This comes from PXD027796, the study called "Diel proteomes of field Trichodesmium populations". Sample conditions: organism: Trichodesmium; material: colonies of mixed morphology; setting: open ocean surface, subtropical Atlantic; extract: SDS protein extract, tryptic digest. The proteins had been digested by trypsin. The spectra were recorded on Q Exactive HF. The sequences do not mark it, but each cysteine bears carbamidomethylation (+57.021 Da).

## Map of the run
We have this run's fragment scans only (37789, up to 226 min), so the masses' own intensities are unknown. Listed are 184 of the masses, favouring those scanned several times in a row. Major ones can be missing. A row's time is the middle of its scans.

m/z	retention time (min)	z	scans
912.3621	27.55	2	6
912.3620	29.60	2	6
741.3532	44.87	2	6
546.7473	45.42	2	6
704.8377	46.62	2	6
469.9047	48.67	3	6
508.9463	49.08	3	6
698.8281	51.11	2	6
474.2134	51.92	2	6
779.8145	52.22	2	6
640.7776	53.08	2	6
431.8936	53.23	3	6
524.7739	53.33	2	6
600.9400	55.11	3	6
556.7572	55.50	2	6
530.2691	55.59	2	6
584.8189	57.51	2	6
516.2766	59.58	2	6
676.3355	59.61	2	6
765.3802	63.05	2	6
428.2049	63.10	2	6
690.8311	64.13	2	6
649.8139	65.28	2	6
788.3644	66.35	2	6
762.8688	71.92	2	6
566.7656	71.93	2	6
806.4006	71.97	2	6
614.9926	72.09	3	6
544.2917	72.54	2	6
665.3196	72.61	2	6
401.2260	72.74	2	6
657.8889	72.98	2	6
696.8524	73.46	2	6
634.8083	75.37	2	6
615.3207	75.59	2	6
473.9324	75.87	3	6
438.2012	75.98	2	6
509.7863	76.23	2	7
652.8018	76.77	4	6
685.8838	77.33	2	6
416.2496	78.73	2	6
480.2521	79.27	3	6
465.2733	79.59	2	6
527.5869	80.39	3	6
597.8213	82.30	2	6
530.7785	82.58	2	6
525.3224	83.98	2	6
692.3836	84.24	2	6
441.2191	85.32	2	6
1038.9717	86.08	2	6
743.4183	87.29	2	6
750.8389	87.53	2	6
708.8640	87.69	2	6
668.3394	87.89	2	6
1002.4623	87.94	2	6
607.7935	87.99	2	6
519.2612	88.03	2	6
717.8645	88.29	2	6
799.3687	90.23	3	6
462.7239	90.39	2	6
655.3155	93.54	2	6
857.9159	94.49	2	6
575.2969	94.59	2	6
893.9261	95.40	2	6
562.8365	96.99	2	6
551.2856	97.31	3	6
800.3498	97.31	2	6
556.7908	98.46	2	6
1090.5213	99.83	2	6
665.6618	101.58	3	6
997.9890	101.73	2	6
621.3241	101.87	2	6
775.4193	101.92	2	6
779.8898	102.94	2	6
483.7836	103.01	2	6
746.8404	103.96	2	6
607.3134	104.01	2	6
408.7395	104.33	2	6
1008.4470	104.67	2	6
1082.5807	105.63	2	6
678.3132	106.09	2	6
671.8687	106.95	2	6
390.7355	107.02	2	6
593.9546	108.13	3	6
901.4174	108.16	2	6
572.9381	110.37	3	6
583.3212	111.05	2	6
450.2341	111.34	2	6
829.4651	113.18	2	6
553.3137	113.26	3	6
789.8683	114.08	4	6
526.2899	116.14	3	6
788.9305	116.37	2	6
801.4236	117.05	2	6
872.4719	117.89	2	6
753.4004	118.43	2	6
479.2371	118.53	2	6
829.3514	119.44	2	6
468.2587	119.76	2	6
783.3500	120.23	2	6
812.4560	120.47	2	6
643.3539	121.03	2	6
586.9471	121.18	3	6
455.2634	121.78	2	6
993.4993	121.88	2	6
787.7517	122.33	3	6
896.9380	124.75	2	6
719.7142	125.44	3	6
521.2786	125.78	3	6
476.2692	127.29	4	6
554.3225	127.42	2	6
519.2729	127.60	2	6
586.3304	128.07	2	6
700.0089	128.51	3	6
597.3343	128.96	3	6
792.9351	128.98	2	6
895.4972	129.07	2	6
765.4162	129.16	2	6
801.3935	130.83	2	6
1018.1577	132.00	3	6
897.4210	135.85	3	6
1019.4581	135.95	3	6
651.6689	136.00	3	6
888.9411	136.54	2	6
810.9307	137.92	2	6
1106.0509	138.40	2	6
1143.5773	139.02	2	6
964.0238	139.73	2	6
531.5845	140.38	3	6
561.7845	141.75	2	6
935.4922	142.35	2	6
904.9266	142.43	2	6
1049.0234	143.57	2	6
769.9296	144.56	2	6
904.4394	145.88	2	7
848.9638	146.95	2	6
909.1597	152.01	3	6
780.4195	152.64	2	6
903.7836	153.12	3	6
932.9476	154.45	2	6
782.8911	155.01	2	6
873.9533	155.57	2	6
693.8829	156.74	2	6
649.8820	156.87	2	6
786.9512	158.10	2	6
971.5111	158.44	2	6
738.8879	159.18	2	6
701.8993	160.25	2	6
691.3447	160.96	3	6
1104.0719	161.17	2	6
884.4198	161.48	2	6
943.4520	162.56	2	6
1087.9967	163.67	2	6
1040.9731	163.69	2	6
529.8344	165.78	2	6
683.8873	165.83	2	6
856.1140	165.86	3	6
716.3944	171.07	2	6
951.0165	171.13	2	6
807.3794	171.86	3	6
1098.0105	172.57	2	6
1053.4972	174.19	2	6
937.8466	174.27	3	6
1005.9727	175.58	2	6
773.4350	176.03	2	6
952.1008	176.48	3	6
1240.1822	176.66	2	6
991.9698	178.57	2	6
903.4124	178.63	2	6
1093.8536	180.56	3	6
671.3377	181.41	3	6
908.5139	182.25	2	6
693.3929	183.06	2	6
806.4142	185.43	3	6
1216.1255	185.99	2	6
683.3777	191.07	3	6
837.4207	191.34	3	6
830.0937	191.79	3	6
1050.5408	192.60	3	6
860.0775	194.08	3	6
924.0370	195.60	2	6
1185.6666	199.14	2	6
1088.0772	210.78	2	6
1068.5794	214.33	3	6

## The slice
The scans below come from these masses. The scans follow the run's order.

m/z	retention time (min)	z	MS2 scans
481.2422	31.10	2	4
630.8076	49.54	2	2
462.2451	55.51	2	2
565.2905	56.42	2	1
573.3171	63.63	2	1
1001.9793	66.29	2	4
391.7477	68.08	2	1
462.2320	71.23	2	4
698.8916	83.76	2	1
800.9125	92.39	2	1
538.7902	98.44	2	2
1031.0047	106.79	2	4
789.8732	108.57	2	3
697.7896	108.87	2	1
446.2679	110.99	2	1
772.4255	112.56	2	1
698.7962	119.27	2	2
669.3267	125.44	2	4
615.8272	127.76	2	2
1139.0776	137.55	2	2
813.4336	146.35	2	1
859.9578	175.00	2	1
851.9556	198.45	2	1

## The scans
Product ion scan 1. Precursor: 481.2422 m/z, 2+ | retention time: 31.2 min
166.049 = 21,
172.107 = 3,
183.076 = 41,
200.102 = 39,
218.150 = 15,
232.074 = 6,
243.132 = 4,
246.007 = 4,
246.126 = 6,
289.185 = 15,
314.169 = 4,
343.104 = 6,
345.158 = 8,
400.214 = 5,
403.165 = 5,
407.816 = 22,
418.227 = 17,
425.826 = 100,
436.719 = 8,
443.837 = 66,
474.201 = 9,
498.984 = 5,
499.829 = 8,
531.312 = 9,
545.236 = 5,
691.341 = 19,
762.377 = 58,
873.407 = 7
Marked peaks: {"y2 +AK": 218.150, "y3 +A": 289.185, "y4 +E": 418.227, "y5 +L": 531.312, "y6 +C": 691.341, "y7 +A": 762.377, "b2 +AQ": 200.102, "y4-H2O": 400.214, "y8-NH3": 873.407, "y8-H2O 2+": 436.719, "b2-NH3": 183.076, "a2": 172.107, "int. AC": 232.074, "int. LE": 243.132, "int. LEA": 314.169, "int. ACL": 345.158, "int. CLE": 403.165, "int. ACLE": 474.201}
Possible identities:
1) AQACLEAAK | 0.99

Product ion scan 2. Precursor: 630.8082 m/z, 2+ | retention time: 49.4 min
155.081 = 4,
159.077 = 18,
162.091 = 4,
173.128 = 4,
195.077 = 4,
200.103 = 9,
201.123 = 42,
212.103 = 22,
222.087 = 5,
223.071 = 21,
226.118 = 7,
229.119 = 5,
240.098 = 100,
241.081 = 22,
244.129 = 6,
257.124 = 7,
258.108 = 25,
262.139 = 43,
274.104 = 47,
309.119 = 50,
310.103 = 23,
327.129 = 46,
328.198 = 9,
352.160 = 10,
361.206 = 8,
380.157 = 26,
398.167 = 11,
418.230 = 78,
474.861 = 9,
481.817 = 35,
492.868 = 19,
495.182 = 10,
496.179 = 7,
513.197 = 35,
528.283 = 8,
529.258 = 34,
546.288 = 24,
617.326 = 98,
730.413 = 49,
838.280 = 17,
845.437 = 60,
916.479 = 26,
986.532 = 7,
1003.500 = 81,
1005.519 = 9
Marked peaks: {"y2 +DK": 262.139, "y3 +V": 361.206, "y4 +G": 418.230, "y5 +Q": 546.288, "y6 +A": 617.326, "y7 +I": 730.413, "y8 +D": 845.437, "y9 +A": 916.479, "y10 +S": 1003.500, "b2 +EQ": 258.108, "y2-H2O": 244.129, "y5-H2O": 528.283, "y5-NH3": 529.258, "b2-H2O": 240.098, "b2-NH3": 241.081, "b3-H2O": 327.129, "b4-H2O": 398.167, "b5-H2O": 513.197, "int. SA": 159.077, "int. AQ": 200.103, "int. DI-CO": 201.123, "int. DI": 229.119, "int. AQG": 257.124, "int. SAD": 274.104}
Possible identities:
1) EQSADIAQGVDK | 0.99

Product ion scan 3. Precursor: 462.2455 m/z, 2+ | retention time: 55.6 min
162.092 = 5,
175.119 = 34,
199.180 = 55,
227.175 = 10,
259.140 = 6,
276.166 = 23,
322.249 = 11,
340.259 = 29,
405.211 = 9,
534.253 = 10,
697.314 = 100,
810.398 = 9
Marked peaks: {"y1 +R": 175.119, "y2 +T": 276.166, "y3 +E": 405.211, "y4 +E": 534.253, "y5 +Y": 697.314, "y6 +I": 810.398, "b2 +LI": 227.175, "y2-NH3": 259.140, "a2": 199.180}
Possible identities:
1) LIYEETR | 0.99

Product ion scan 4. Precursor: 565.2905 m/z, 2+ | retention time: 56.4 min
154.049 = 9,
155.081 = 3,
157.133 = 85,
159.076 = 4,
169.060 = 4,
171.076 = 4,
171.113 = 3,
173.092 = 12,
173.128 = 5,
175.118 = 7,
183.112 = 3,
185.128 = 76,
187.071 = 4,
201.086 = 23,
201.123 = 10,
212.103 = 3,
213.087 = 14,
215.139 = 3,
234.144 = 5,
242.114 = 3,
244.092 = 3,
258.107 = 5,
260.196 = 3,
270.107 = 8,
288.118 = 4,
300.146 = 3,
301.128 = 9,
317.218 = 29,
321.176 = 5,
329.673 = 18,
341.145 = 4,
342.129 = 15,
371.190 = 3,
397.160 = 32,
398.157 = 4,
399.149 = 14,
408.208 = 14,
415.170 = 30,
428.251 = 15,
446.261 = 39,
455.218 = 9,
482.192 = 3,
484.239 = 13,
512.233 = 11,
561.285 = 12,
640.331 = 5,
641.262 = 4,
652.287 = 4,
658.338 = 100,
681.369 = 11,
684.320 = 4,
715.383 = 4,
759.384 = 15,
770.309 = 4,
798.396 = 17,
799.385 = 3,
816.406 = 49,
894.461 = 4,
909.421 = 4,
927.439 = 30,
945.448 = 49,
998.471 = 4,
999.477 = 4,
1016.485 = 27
Marked peaks: -
Possible identities: unassigned

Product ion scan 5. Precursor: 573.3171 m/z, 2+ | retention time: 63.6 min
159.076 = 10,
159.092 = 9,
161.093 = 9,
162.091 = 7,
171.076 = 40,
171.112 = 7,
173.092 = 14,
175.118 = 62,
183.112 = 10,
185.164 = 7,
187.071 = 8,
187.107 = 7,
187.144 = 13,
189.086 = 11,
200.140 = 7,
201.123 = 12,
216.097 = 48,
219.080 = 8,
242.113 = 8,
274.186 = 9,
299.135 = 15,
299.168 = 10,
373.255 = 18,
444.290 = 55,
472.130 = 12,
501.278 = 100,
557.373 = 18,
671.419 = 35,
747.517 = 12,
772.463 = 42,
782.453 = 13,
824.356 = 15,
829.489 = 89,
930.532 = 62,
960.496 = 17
Marked peaks: {"y1 +R": 175.118, "y2 +V": 274.186, "y3 +V": 373.255, "y4 +A": 444.290, "y5 +L": 557.373, "y6 +N": 671.419, "y7 +T": 772.463, "y8 +G": 829.489, "y9 +T": 930.532, "b3 +SGA": 216.097, "b4-H2O": 299.135, "int. TG": 159.076, "int. AV": 171.112, "int. AT": 173.092, "int. NLA": 299.168}
Possible identities:
1) SGATGTNLAVVR | 0.99

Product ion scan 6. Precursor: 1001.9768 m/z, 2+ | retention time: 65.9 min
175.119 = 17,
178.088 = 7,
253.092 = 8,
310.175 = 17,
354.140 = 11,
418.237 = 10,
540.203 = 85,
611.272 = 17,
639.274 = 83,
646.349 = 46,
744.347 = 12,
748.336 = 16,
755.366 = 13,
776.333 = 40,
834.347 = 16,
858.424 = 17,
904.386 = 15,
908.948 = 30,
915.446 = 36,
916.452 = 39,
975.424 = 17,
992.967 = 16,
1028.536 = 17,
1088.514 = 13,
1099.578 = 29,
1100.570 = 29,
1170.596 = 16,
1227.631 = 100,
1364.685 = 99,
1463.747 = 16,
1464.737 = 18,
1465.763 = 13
Marked peaks: {"y1 +R": 175.119, "y4 +AAT": 418.237, "y6 +EV": 646.349, "y8 +PD": 858.424, "y9 +G": 915.446, "y10 +L": 1028.536, "y11 +A": 1099.578, "y12 +A": 1170.596, "y13 +G": 1227.631, "y14 +H": 1364.685, "y15 +V": 1463.747, "y18 2+ +THD": 908.948, "b5": 540.203, "b6 +V": 639.274, "b7 +H": 776.333, "b9 +GA": 904.386, "b10 +A": 975.424, "b11 +L": 1088.514, "y7-NH3": 744.347, "a6": 611.272, "a7": 748.336, "p-H2O 2+": 992.967, "int. HD": 253.092, "int. DTH": 354.140, "y9 M+1": 916.452, "y15 M+1": 1464.737}
Possible identities:
1) ADTHDVHGAALGPDEVAATR | 0.99

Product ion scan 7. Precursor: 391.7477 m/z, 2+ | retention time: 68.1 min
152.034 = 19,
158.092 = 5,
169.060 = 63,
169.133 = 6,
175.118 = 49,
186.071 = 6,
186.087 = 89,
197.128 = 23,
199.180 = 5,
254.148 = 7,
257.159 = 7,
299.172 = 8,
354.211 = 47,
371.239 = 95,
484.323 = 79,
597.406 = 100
Marked peaks: {"y1 +R": 175.118, "y3 +PV": 371.239, "y4 +L": 484.323, "y5 +I": 597.406, "b2 +GQ": 186.087, "b3 +I": 299.172, "y2-NH3": 257.159, "y3-NH3": 354.211, "b2-NH3": 169.060, "a2": 158.092, "int. PV-CO": 169.133, "int. PV": 197.128}
Possible identities:
1) GQILPVR | 0.90
2) ANILPVR | 0.05
The fragments do not clearly separate these candidates.

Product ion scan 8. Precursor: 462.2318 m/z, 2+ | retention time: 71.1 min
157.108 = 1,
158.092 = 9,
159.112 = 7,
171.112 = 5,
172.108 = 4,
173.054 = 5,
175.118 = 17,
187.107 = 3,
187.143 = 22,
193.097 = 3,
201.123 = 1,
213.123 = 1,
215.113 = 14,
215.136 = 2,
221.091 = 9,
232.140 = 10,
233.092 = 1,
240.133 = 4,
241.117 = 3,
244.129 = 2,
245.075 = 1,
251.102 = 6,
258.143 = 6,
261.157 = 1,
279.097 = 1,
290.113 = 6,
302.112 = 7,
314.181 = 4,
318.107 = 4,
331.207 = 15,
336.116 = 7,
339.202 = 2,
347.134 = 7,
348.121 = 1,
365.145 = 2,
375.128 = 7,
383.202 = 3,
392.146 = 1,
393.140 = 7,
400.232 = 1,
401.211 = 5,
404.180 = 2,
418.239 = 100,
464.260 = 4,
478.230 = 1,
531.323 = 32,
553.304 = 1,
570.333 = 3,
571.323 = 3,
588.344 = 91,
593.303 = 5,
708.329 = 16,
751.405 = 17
Marked peaks: {"y1 +R": 175.118, "y2 +G": 232.140, "y3 +V": 331.207, "y4 +S": 418.239, "y5 +I": 531.323, "y6 +G": 588.344, "y7 +Y": 751.405, "b2 +GD": 173.054, "b3 +Y": 336.116, "b4 +G": 393.140, "y1-H2O": 157.108, "y1-NH3": 158.092, "y2-NH3": 215.113, "y3-NH3": 314.181, "y4-H2O": 400.232, "y4-NH3": 401.211, "y6-H2O": 570.333, "y6-NH3": 571.323, "b3-H2O": 318.107, "b4-H2O": 375.128, "a4": 365.145, "int. SV-CO": 159.112, "int. GI": 171.112, "int. SV": 187.107, "int. YG-CO": 193.097, "int. IS": 201.123, "int. YG": 221.091, "int. GIS-H2O": 240.133, "int. SVG": 244.129, "int. DY-CO": 251.102, "int. GIS": 258.143, "int. DY": 279.097}
Possible identities:
1) GDYGISVGR | 0.99

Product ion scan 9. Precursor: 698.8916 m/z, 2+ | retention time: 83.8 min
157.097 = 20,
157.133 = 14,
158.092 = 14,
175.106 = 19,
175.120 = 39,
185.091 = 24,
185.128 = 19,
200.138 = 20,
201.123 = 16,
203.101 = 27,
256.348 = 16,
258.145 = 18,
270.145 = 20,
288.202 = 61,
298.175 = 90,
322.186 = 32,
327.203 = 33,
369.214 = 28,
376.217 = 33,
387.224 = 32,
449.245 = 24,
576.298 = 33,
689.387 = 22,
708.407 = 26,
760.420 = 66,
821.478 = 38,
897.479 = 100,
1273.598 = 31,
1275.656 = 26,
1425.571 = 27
Marked peaks: {"y3 +TQK": 376.217, "y5 +AE": 576.298, "y6 +I": 689.387, "y7 +A": 760.420, "y8 +H": 897.479, "y8 2+": 449.245, "b2 +TT": 203.101, "b4 +LA": 387.224, "b7 +LHA": 708.407, "b8 +I": 821.478, "y2-NH3": 258.145, "b2-H2O": 185.091, "b3-H2O": 298.175, "b4-H2O": 369.214, "a2": 175.106, "int. LA-CO": 157.133, "int. LA": 185.128, "int. ALH": 322.186}
Possible identities:
1) TTLALHAIAETQK | 0.99

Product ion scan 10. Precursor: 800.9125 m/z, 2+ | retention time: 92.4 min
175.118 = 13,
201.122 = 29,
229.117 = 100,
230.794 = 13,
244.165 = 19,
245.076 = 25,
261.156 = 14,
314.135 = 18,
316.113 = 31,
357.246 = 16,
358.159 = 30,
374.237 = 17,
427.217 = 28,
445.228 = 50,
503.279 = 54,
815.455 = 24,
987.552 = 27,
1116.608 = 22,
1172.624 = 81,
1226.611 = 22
Marked peaks: {"y2 +NK": 261.156, "y3 +I": 374.237, "y4 +E": 503.279, "y7 +AQI": 815.455, "y9 +TA": 987.552, "y12 +GGA": 1172.624, "b2 +LD": 229.117, "b3 +E": 358.159, "a2": 201.122, "int. DE": 245.076, "int. DEA": 316.113}
Possible identities:
1) LDEAGGATAAQIEINK | 0.99

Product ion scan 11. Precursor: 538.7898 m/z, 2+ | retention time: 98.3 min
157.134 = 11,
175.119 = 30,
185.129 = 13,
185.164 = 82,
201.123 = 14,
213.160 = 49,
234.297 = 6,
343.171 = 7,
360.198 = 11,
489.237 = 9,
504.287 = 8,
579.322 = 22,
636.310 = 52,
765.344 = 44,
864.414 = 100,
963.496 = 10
Marked peaks: -
Possible identities: no peptide assigned

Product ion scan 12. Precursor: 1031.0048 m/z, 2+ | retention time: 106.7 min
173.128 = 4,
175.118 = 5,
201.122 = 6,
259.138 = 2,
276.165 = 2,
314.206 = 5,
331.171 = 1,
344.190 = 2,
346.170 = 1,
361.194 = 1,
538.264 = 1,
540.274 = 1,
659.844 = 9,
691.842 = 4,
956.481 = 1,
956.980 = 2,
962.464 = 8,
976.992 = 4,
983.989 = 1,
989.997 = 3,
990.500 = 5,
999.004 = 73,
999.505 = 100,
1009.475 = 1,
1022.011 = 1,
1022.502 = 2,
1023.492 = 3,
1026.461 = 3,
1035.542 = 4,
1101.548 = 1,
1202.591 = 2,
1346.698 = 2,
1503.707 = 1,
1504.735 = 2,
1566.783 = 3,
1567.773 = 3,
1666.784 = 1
Marked peaks: -
Possible identities: not identified

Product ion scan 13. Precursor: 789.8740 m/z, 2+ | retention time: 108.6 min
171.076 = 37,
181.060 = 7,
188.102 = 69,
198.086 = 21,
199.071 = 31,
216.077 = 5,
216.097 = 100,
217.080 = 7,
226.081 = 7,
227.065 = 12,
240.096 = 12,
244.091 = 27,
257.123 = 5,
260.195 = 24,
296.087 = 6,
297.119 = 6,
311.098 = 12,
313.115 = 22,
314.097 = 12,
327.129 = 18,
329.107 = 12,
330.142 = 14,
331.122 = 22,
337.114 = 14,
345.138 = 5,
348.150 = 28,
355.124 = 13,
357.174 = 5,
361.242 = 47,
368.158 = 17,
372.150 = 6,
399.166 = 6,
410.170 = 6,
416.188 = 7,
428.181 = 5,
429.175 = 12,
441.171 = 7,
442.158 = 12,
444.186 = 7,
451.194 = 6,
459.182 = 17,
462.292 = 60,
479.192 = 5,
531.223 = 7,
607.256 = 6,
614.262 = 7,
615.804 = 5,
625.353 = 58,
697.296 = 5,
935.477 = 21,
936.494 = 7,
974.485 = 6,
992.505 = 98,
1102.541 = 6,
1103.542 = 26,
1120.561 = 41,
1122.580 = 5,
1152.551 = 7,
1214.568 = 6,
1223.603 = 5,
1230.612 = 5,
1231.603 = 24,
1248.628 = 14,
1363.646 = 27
Marked peaks: {"y2 +LK": 260.195, "y3 +T": 361.242, "y4 +T": 462.292, "y5 +Y": 625.353, "y7 +FY": 935.477, "y8 +G": 992.505, "y9 +Q": 1120.561, "y10 +Q": 1248.628, "y11 +D": 1363.646, "b2 +NT": 216.097, "b3 +D": 331.122, "b4 +Q": 459.182, "y8-H2O": 974.485, "y9-H2O": 1102.541, "y9-NH3": 1103.542, "y10-H2O": 1230.612, "y10-NH3": 1231.603, "y10-H2O 2+": 615.804, "b2-H2O": 198.086, "b2-NH3": 199.071, "b3-H2O": 313.115, "b3-NH3": 314.097, "b4-H2O": 441.171, "b4-NH3": 442.158, "a2": 188.102, "int. TD": 217.080, "int. DQ": 244.091, "int. QQ": 257.123, "int. TDQ-H2O": 327.129, "int. TDQ": 345.138, "int. GFY": 368.158, "int. DQQ": 372.150, "int. YYT-H2O": 410.170, "int. YYT": 428.181, "int. GFYY": 531.223}
Possible identities:
1) NTDQQGFYYTTLK | 0.99

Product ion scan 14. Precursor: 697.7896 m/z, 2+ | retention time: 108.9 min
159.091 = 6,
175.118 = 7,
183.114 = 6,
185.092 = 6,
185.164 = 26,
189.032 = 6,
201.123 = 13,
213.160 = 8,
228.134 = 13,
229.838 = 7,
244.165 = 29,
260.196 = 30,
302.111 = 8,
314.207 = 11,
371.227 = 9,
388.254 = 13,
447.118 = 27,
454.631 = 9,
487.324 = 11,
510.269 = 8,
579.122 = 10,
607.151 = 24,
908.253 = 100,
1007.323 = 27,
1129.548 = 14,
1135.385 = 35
Marked peaks: {"y2 +LK": 260.196, "y3 +Q": 388.254, "y4 +V": 487.324, "b4": 447.118, "b5 +C": 607.151, "b7 +WD": 908.253, "b8 +V": 1007.323, "b9 +Q": 1135.385, "y3-NH3": 371.227, "int. VQ": 228.134, "int. WD": 302.111, "imm(W)": 159.091}
Possible identities:
1) M(ox)D(-h2o)SDCWDVQLK | 0.25
2) M(ox)DSD(-h2o)CWDVQLK | 0.25
3) M(ox)DS(-h2o)DCWDVQLK | 0.20
4) M(ox)DSDCWD(-h2o)VQLK | 0.15
The doubt is over which residue is modified.

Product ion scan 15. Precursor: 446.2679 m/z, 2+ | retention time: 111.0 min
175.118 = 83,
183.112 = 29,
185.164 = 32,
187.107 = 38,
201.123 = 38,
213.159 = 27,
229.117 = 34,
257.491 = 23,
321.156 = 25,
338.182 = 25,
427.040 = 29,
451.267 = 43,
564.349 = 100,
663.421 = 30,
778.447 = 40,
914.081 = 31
Marked peaks: {"y1 +R": 175.118, "y2 +Y": 338.182, "y3 +I": 451.267, "y4 +I": 564.349, "y5 +V": 663.421, "y6 +D": 778.447, "b2 +LD": 229.117, "y2-NH3": 321.156, "a2": 201.123, "int. VI-CO": 185.164, "int. VI": 213.159}
Possible identities:
1) LDVIIYR | 0.98

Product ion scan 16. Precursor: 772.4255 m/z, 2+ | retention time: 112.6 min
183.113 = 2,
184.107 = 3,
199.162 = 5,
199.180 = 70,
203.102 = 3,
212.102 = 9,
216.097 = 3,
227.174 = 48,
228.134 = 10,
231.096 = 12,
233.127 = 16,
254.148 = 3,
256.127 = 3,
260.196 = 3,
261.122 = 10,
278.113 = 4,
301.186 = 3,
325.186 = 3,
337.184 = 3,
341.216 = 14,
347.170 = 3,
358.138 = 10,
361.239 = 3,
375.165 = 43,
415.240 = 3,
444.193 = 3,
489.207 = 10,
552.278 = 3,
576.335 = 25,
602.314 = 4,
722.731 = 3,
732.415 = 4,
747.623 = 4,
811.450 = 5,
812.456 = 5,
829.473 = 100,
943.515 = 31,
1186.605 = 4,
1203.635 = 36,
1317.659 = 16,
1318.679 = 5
Marked peaks: {"y2 +IK": 260.196, "y3 +T": 361.239, "y5 +TN": 576.335, "y7 +GV": 732.415, "y8 +P": 829.473, "y8 2+": 415.240, "y9 +N": 943.515, "y11 +PY": 1203.635, "y11 2+": 602.314, "y12 +N": 1317.659, "b2 +II": 227.174, "b3 +N": 341.216, "y8-H2O": 811.450, "y8-NH3": 812.456, "y11-NH3": 1186.605, "a2": 199.180, "int. NP-CO": 184.107, "int. NP": 212.102, "int. TN": 216.097, "int. IN": 228.134, "int. PY-CO": 233.127, "int. PGV": 254.148, "int. PY": 261.122, "int. YN": 278.113, "int. INP": 325.186, "int. NPY": 375.165, "int. NPYN": 489.207}
Possible identities:
1) IINPYNPGVTNTIK | 0.99

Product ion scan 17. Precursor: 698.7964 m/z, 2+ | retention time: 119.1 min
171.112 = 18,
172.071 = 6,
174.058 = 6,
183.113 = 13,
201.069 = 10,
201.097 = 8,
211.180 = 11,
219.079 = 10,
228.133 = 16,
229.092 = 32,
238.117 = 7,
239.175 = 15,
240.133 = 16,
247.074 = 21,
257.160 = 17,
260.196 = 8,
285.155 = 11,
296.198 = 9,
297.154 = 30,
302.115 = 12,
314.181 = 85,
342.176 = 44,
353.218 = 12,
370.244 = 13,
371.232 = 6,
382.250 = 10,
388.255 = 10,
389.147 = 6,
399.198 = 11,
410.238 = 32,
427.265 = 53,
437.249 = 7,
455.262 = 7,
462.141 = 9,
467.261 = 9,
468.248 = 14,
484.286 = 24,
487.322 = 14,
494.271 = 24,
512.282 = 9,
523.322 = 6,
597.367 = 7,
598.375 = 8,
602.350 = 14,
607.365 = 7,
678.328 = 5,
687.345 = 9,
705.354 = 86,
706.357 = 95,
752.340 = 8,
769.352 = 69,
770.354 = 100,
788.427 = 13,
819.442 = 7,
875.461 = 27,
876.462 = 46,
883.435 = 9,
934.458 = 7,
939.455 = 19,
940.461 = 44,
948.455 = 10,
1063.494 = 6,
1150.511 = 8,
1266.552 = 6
Marked peaks: {"y2 +LK": 260.196, "y3 +Q": 388.255, "y4 +V": 487.322, "y5 +D": 602.350, "y6 +W": 788.427, "y7 +C": 948.455, "y8 +D": 1063.494, "y9 +S": 1150.511, "b2 +MD": 247.074, "y3-H2O": 370.244, "y3-NH3": 371.232, "a2": 219.079}
Possible identities:
1) MDSDCWDVQLK | 0.90

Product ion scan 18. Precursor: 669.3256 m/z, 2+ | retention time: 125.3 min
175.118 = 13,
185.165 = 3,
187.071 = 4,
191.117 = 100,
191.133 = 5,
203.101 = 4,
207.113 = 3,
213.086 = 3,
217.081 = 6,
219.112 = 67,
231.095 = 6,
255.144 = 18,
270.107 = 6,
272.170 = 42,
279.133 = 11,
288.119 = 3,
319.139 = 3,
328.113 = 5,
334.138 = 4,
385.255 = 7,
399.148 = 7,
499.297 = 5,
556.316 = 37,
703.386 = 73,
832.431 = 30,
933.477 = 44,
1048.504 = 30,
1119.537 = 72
Marked peaks: {"y1 +R": 175.118, "y2 +P": 272.170, "y3 +I": 385.255, "y4 +N": 499.297, "y5 +G": 556.316, "y6 +F": 703.386, "y7 +E": 832.431, "y8 +T": 933.477, "y9 +D": 1048.504, "y10 +A": 1119.537, "b2 +AF": 219.112, "y2-NH3": 255.144, "a2": 191.117, "int. AD": 187.071, "int. TE-CO": 203.101, "int. TE-H2O": 213.086, "int. DT": 217.081, "int. TE": 231.095, "int. ADT-H2O": 270.107, "int. ADT": 288.119, "int. FGN": 319.139, "int. FAD": 334.138}
Possible identities:
1) AFADTEFGNIPR | 0.99

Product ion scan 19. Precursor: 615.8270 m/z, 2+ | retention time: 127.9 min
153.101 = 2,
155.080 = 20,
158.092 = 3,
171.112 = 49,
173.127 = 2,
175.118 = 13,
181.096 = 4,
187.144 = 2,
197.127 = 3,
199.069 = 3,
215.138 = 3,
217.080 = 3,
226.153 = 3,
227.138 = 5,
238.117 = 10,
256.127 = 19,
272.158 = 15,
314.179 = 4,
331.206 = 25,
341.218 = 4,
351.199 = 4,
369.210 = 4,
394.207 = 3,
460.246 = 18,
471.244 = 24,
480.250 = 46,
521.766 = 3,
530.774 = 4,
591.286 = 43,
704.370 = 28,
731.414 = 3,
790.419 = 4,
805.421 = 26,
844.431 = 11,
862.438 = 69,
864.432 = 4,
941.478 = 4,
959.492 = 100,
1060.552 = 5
Marked peaks: {"y1 +R": 175.118, "y3 +GV": 331.206, "y4 +E": 460.246, "y5 +M": 591.286, "y6 +L": 704.370, "y7 +T": 805.421, "y8 +G": 862.438, "y9 +P": 959.492, "y9 2+": 480.250, "y10 2+ +T": 530.774, "b2 +GI": 171.112, "b3 +T": 272.158, "b4 +P": 369.210, "y1-NH3": 158.092, "y3-NH3": 314.179, "y7-H2O 2+": 394.207, "y8-H2O": 844.431, "y9-H2O": 941.478, "y9-H2O 2+": 471.244, "y10-H2O 2+": 521.766, "b2-H2O": 153.101, "b4-H2O": 351.199, "a4": 341.218, "int. PG": 155.080, "int. IT-CO": 187.144, "int. IT-H2O": 197.127, "int. IT": 215.138, "int. TPG-H2O": 238.117, "int. TPG": 256.127}
Possible identities:
1) GITPGTLMEGVR | 0.99

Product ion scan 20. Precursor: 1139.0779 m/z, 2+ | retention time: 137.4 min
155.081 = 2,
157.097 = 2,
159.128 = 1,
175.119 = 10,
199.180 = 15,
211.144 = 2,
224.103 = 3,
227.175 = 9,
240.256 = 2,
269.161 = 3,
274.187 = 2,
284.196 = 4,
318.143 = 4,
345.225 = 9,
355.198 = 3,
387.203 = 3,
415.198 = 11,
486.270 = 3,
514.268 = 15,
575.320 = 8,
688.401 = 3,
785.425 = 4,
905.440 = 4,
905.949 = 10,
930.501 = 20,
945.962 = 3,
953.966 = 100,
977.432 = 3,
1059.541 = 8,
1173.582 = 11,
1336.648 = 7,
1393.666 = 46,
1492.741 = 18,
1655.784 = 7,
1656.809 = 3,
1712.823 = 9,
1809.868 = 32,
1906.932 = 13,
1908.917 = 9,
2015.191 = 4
Marked peaks: {"y1 +R": 175.119, "y2 +V": 274.187, "y3 +A": 345.225, "y5 +TE": 575.320, "y6 +L": 688.401, "y9 +GGQ": 930.501, "y10 +E": 1059.541, "y11 +N": 1173.582, "y12 +Y": 1336.648, "y13 +G": 1393.666, "y14 +V": 1492.741, "y15 +Y": 1655.784, "y16 +G": 1712.823, "y17 +P": 1809.868, "y17 2+": 905.440, "y18 +P": 1906.932, "y18 2+": 953.966, "b2 +LI": 227.175, "b3 +G": 284.196, "b8": 785.425, "a2": 199.180, "int. PG": 155.081, "int. VG": 157.097, "int. PGY": 318.143, "int. IGSP": 355.198, "int. PPGY": 415.198, "int. PPGYV": 514.268}
Possible identities:
1) LIGSPPGYVGYNEGGQLTEAVR | 0.99

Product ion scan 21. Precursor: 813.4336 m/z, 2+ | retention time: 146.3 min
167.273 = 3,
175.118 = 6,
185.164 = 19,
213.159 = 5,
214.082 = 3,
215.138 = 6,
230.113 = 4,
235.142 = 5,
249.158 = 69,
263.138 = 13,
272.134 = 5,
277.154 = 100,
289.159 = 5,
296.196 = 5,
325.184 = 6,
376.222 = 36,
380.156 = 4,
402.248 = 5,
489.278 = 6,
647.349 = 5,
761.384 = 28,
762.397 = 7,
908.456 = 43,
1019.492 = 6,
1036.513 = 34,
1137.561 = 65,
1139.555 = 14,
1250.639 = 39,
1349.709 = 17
Marked peaks: {"y1 +R": 175.118, "y2 +N": 289.159, "y3 +L": 402.248, "y4 +S": 489.278, "y6 +SA": 647.349, "y7 +N": 761.384, "y8 +F": 908.456, "y9 +Q": 1036.513, "y10 +T": 1137.561, "y11 +L": 1250.639, "y12 +V": 1349.709, "b2 +IY": 277.154, "b3 +V": 376.222, "y2-NH3": 272.134, "y9-NH3": 1019.492, "a2": 249.158, "int. VL-CO": 185.164, "int. VL": 213.159, "int. LT": 215.138, "int. TQ": 230.113, "int. YV-CO": 235.142, "int. YV": 263.138}
Possible identities:
1) IYVLTQFNSASLNR | 0.99

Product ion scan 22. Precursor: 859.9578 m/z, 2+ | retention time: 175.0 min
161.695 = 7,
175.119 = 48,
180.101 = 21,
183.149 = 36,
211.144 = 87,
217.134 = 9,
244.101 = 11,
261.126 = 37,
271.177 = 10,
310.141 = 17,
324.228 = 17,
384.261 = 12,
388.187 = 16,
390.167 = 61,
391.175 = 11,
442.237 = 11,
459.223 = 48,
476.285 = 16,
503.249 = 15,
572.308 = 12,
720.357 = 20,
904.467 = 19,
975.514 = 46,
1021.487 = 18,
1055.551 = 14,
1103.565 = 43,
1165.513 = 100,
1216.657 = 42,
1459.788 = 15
Marked peaks: -
Possible identities: not identified

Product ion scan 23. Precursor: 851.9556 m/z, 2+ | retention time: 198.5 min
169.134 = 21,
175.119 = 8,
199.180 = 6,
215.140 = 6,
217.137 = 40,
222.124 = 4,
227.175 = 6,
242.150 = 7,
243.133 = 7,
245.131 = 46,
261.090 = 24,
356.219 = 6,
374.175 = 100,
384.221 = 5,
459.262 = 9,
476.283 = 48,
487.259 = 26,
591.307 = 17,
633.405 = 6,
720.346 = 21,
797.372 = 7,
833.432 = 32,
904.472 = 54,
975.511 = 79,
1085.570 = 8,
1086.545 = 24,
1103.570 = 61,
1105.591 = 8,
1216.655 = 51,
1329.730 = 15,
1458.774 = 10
Marked peaks: {"y1 +R": 175.119, "y5": 591.307, "y6 +E": 720.346, "y7 +I": 833.432, "y8 +A": 904.472, "y9 +A": 975.511, "y10 +Q": 1103.570, "y11 +L": 1216.655, "y12 +L": 1329.730, "b3 +VME(me)": 374.175, "b4 +L": 487.259, "y10-H2O": 1085.570, "y10-NH3": 1086.545, "a4": 459.262, "int. LL-CO": 199.180, "int. IE-CO": 215.140, "int. LL": 227.175, "int. LQ": 242.150, "int. IE": 243.133, "int. LQAA": 384.221}
Possible identities:
1) VME(me)LLQAAIED(me)TVSR | 0.20
2) VME(me)LLQAAIEDTVSR(me) | 0.05
3) something unlisted | 0.75
The doubt is over which residue is modified.

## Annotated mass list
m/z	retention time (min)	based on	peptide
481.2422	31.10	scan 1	AQACLEAAK
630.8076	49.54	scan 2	EQSADIAQGVDK
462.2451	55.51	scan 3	LIYEETR
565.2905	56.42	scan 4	unknown
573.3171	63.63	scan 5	SGATGTNLAVVR
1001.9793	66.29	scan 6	ADTHDVHGAALGPDEVAATR
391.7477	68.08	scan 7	GQILPVR
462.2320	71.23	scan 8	GDYGISVGR
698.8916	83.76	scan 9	TTLALHAIAETQK
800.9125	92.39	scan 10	LDEAGGATAAQIEINK
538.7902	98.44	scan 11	unknown
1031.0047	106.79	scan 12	unknown
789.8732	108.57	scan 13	NTDQQGFYYTTLK
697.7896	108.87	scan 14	M(ox)D(-h2o)SDCWDVQLK (site uncertain)
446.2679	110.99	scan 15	LDVIIYR
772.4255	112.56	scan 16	IINPYNPGVTNTIK
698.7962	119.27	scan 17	MDSDCWDVQLK
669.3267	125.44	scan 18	AFADTEFGNIPR
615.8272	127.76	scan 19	GITPGTLMEGVR
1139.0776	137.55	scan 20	LIGSPPGYVGYNEGGQLTEAVR
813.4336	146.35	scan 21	IYVLTQFNSASLNR
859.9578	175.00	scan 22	unknown
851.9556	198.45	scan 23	VME(me)LLQAAIED(me)TVSR (only a guess)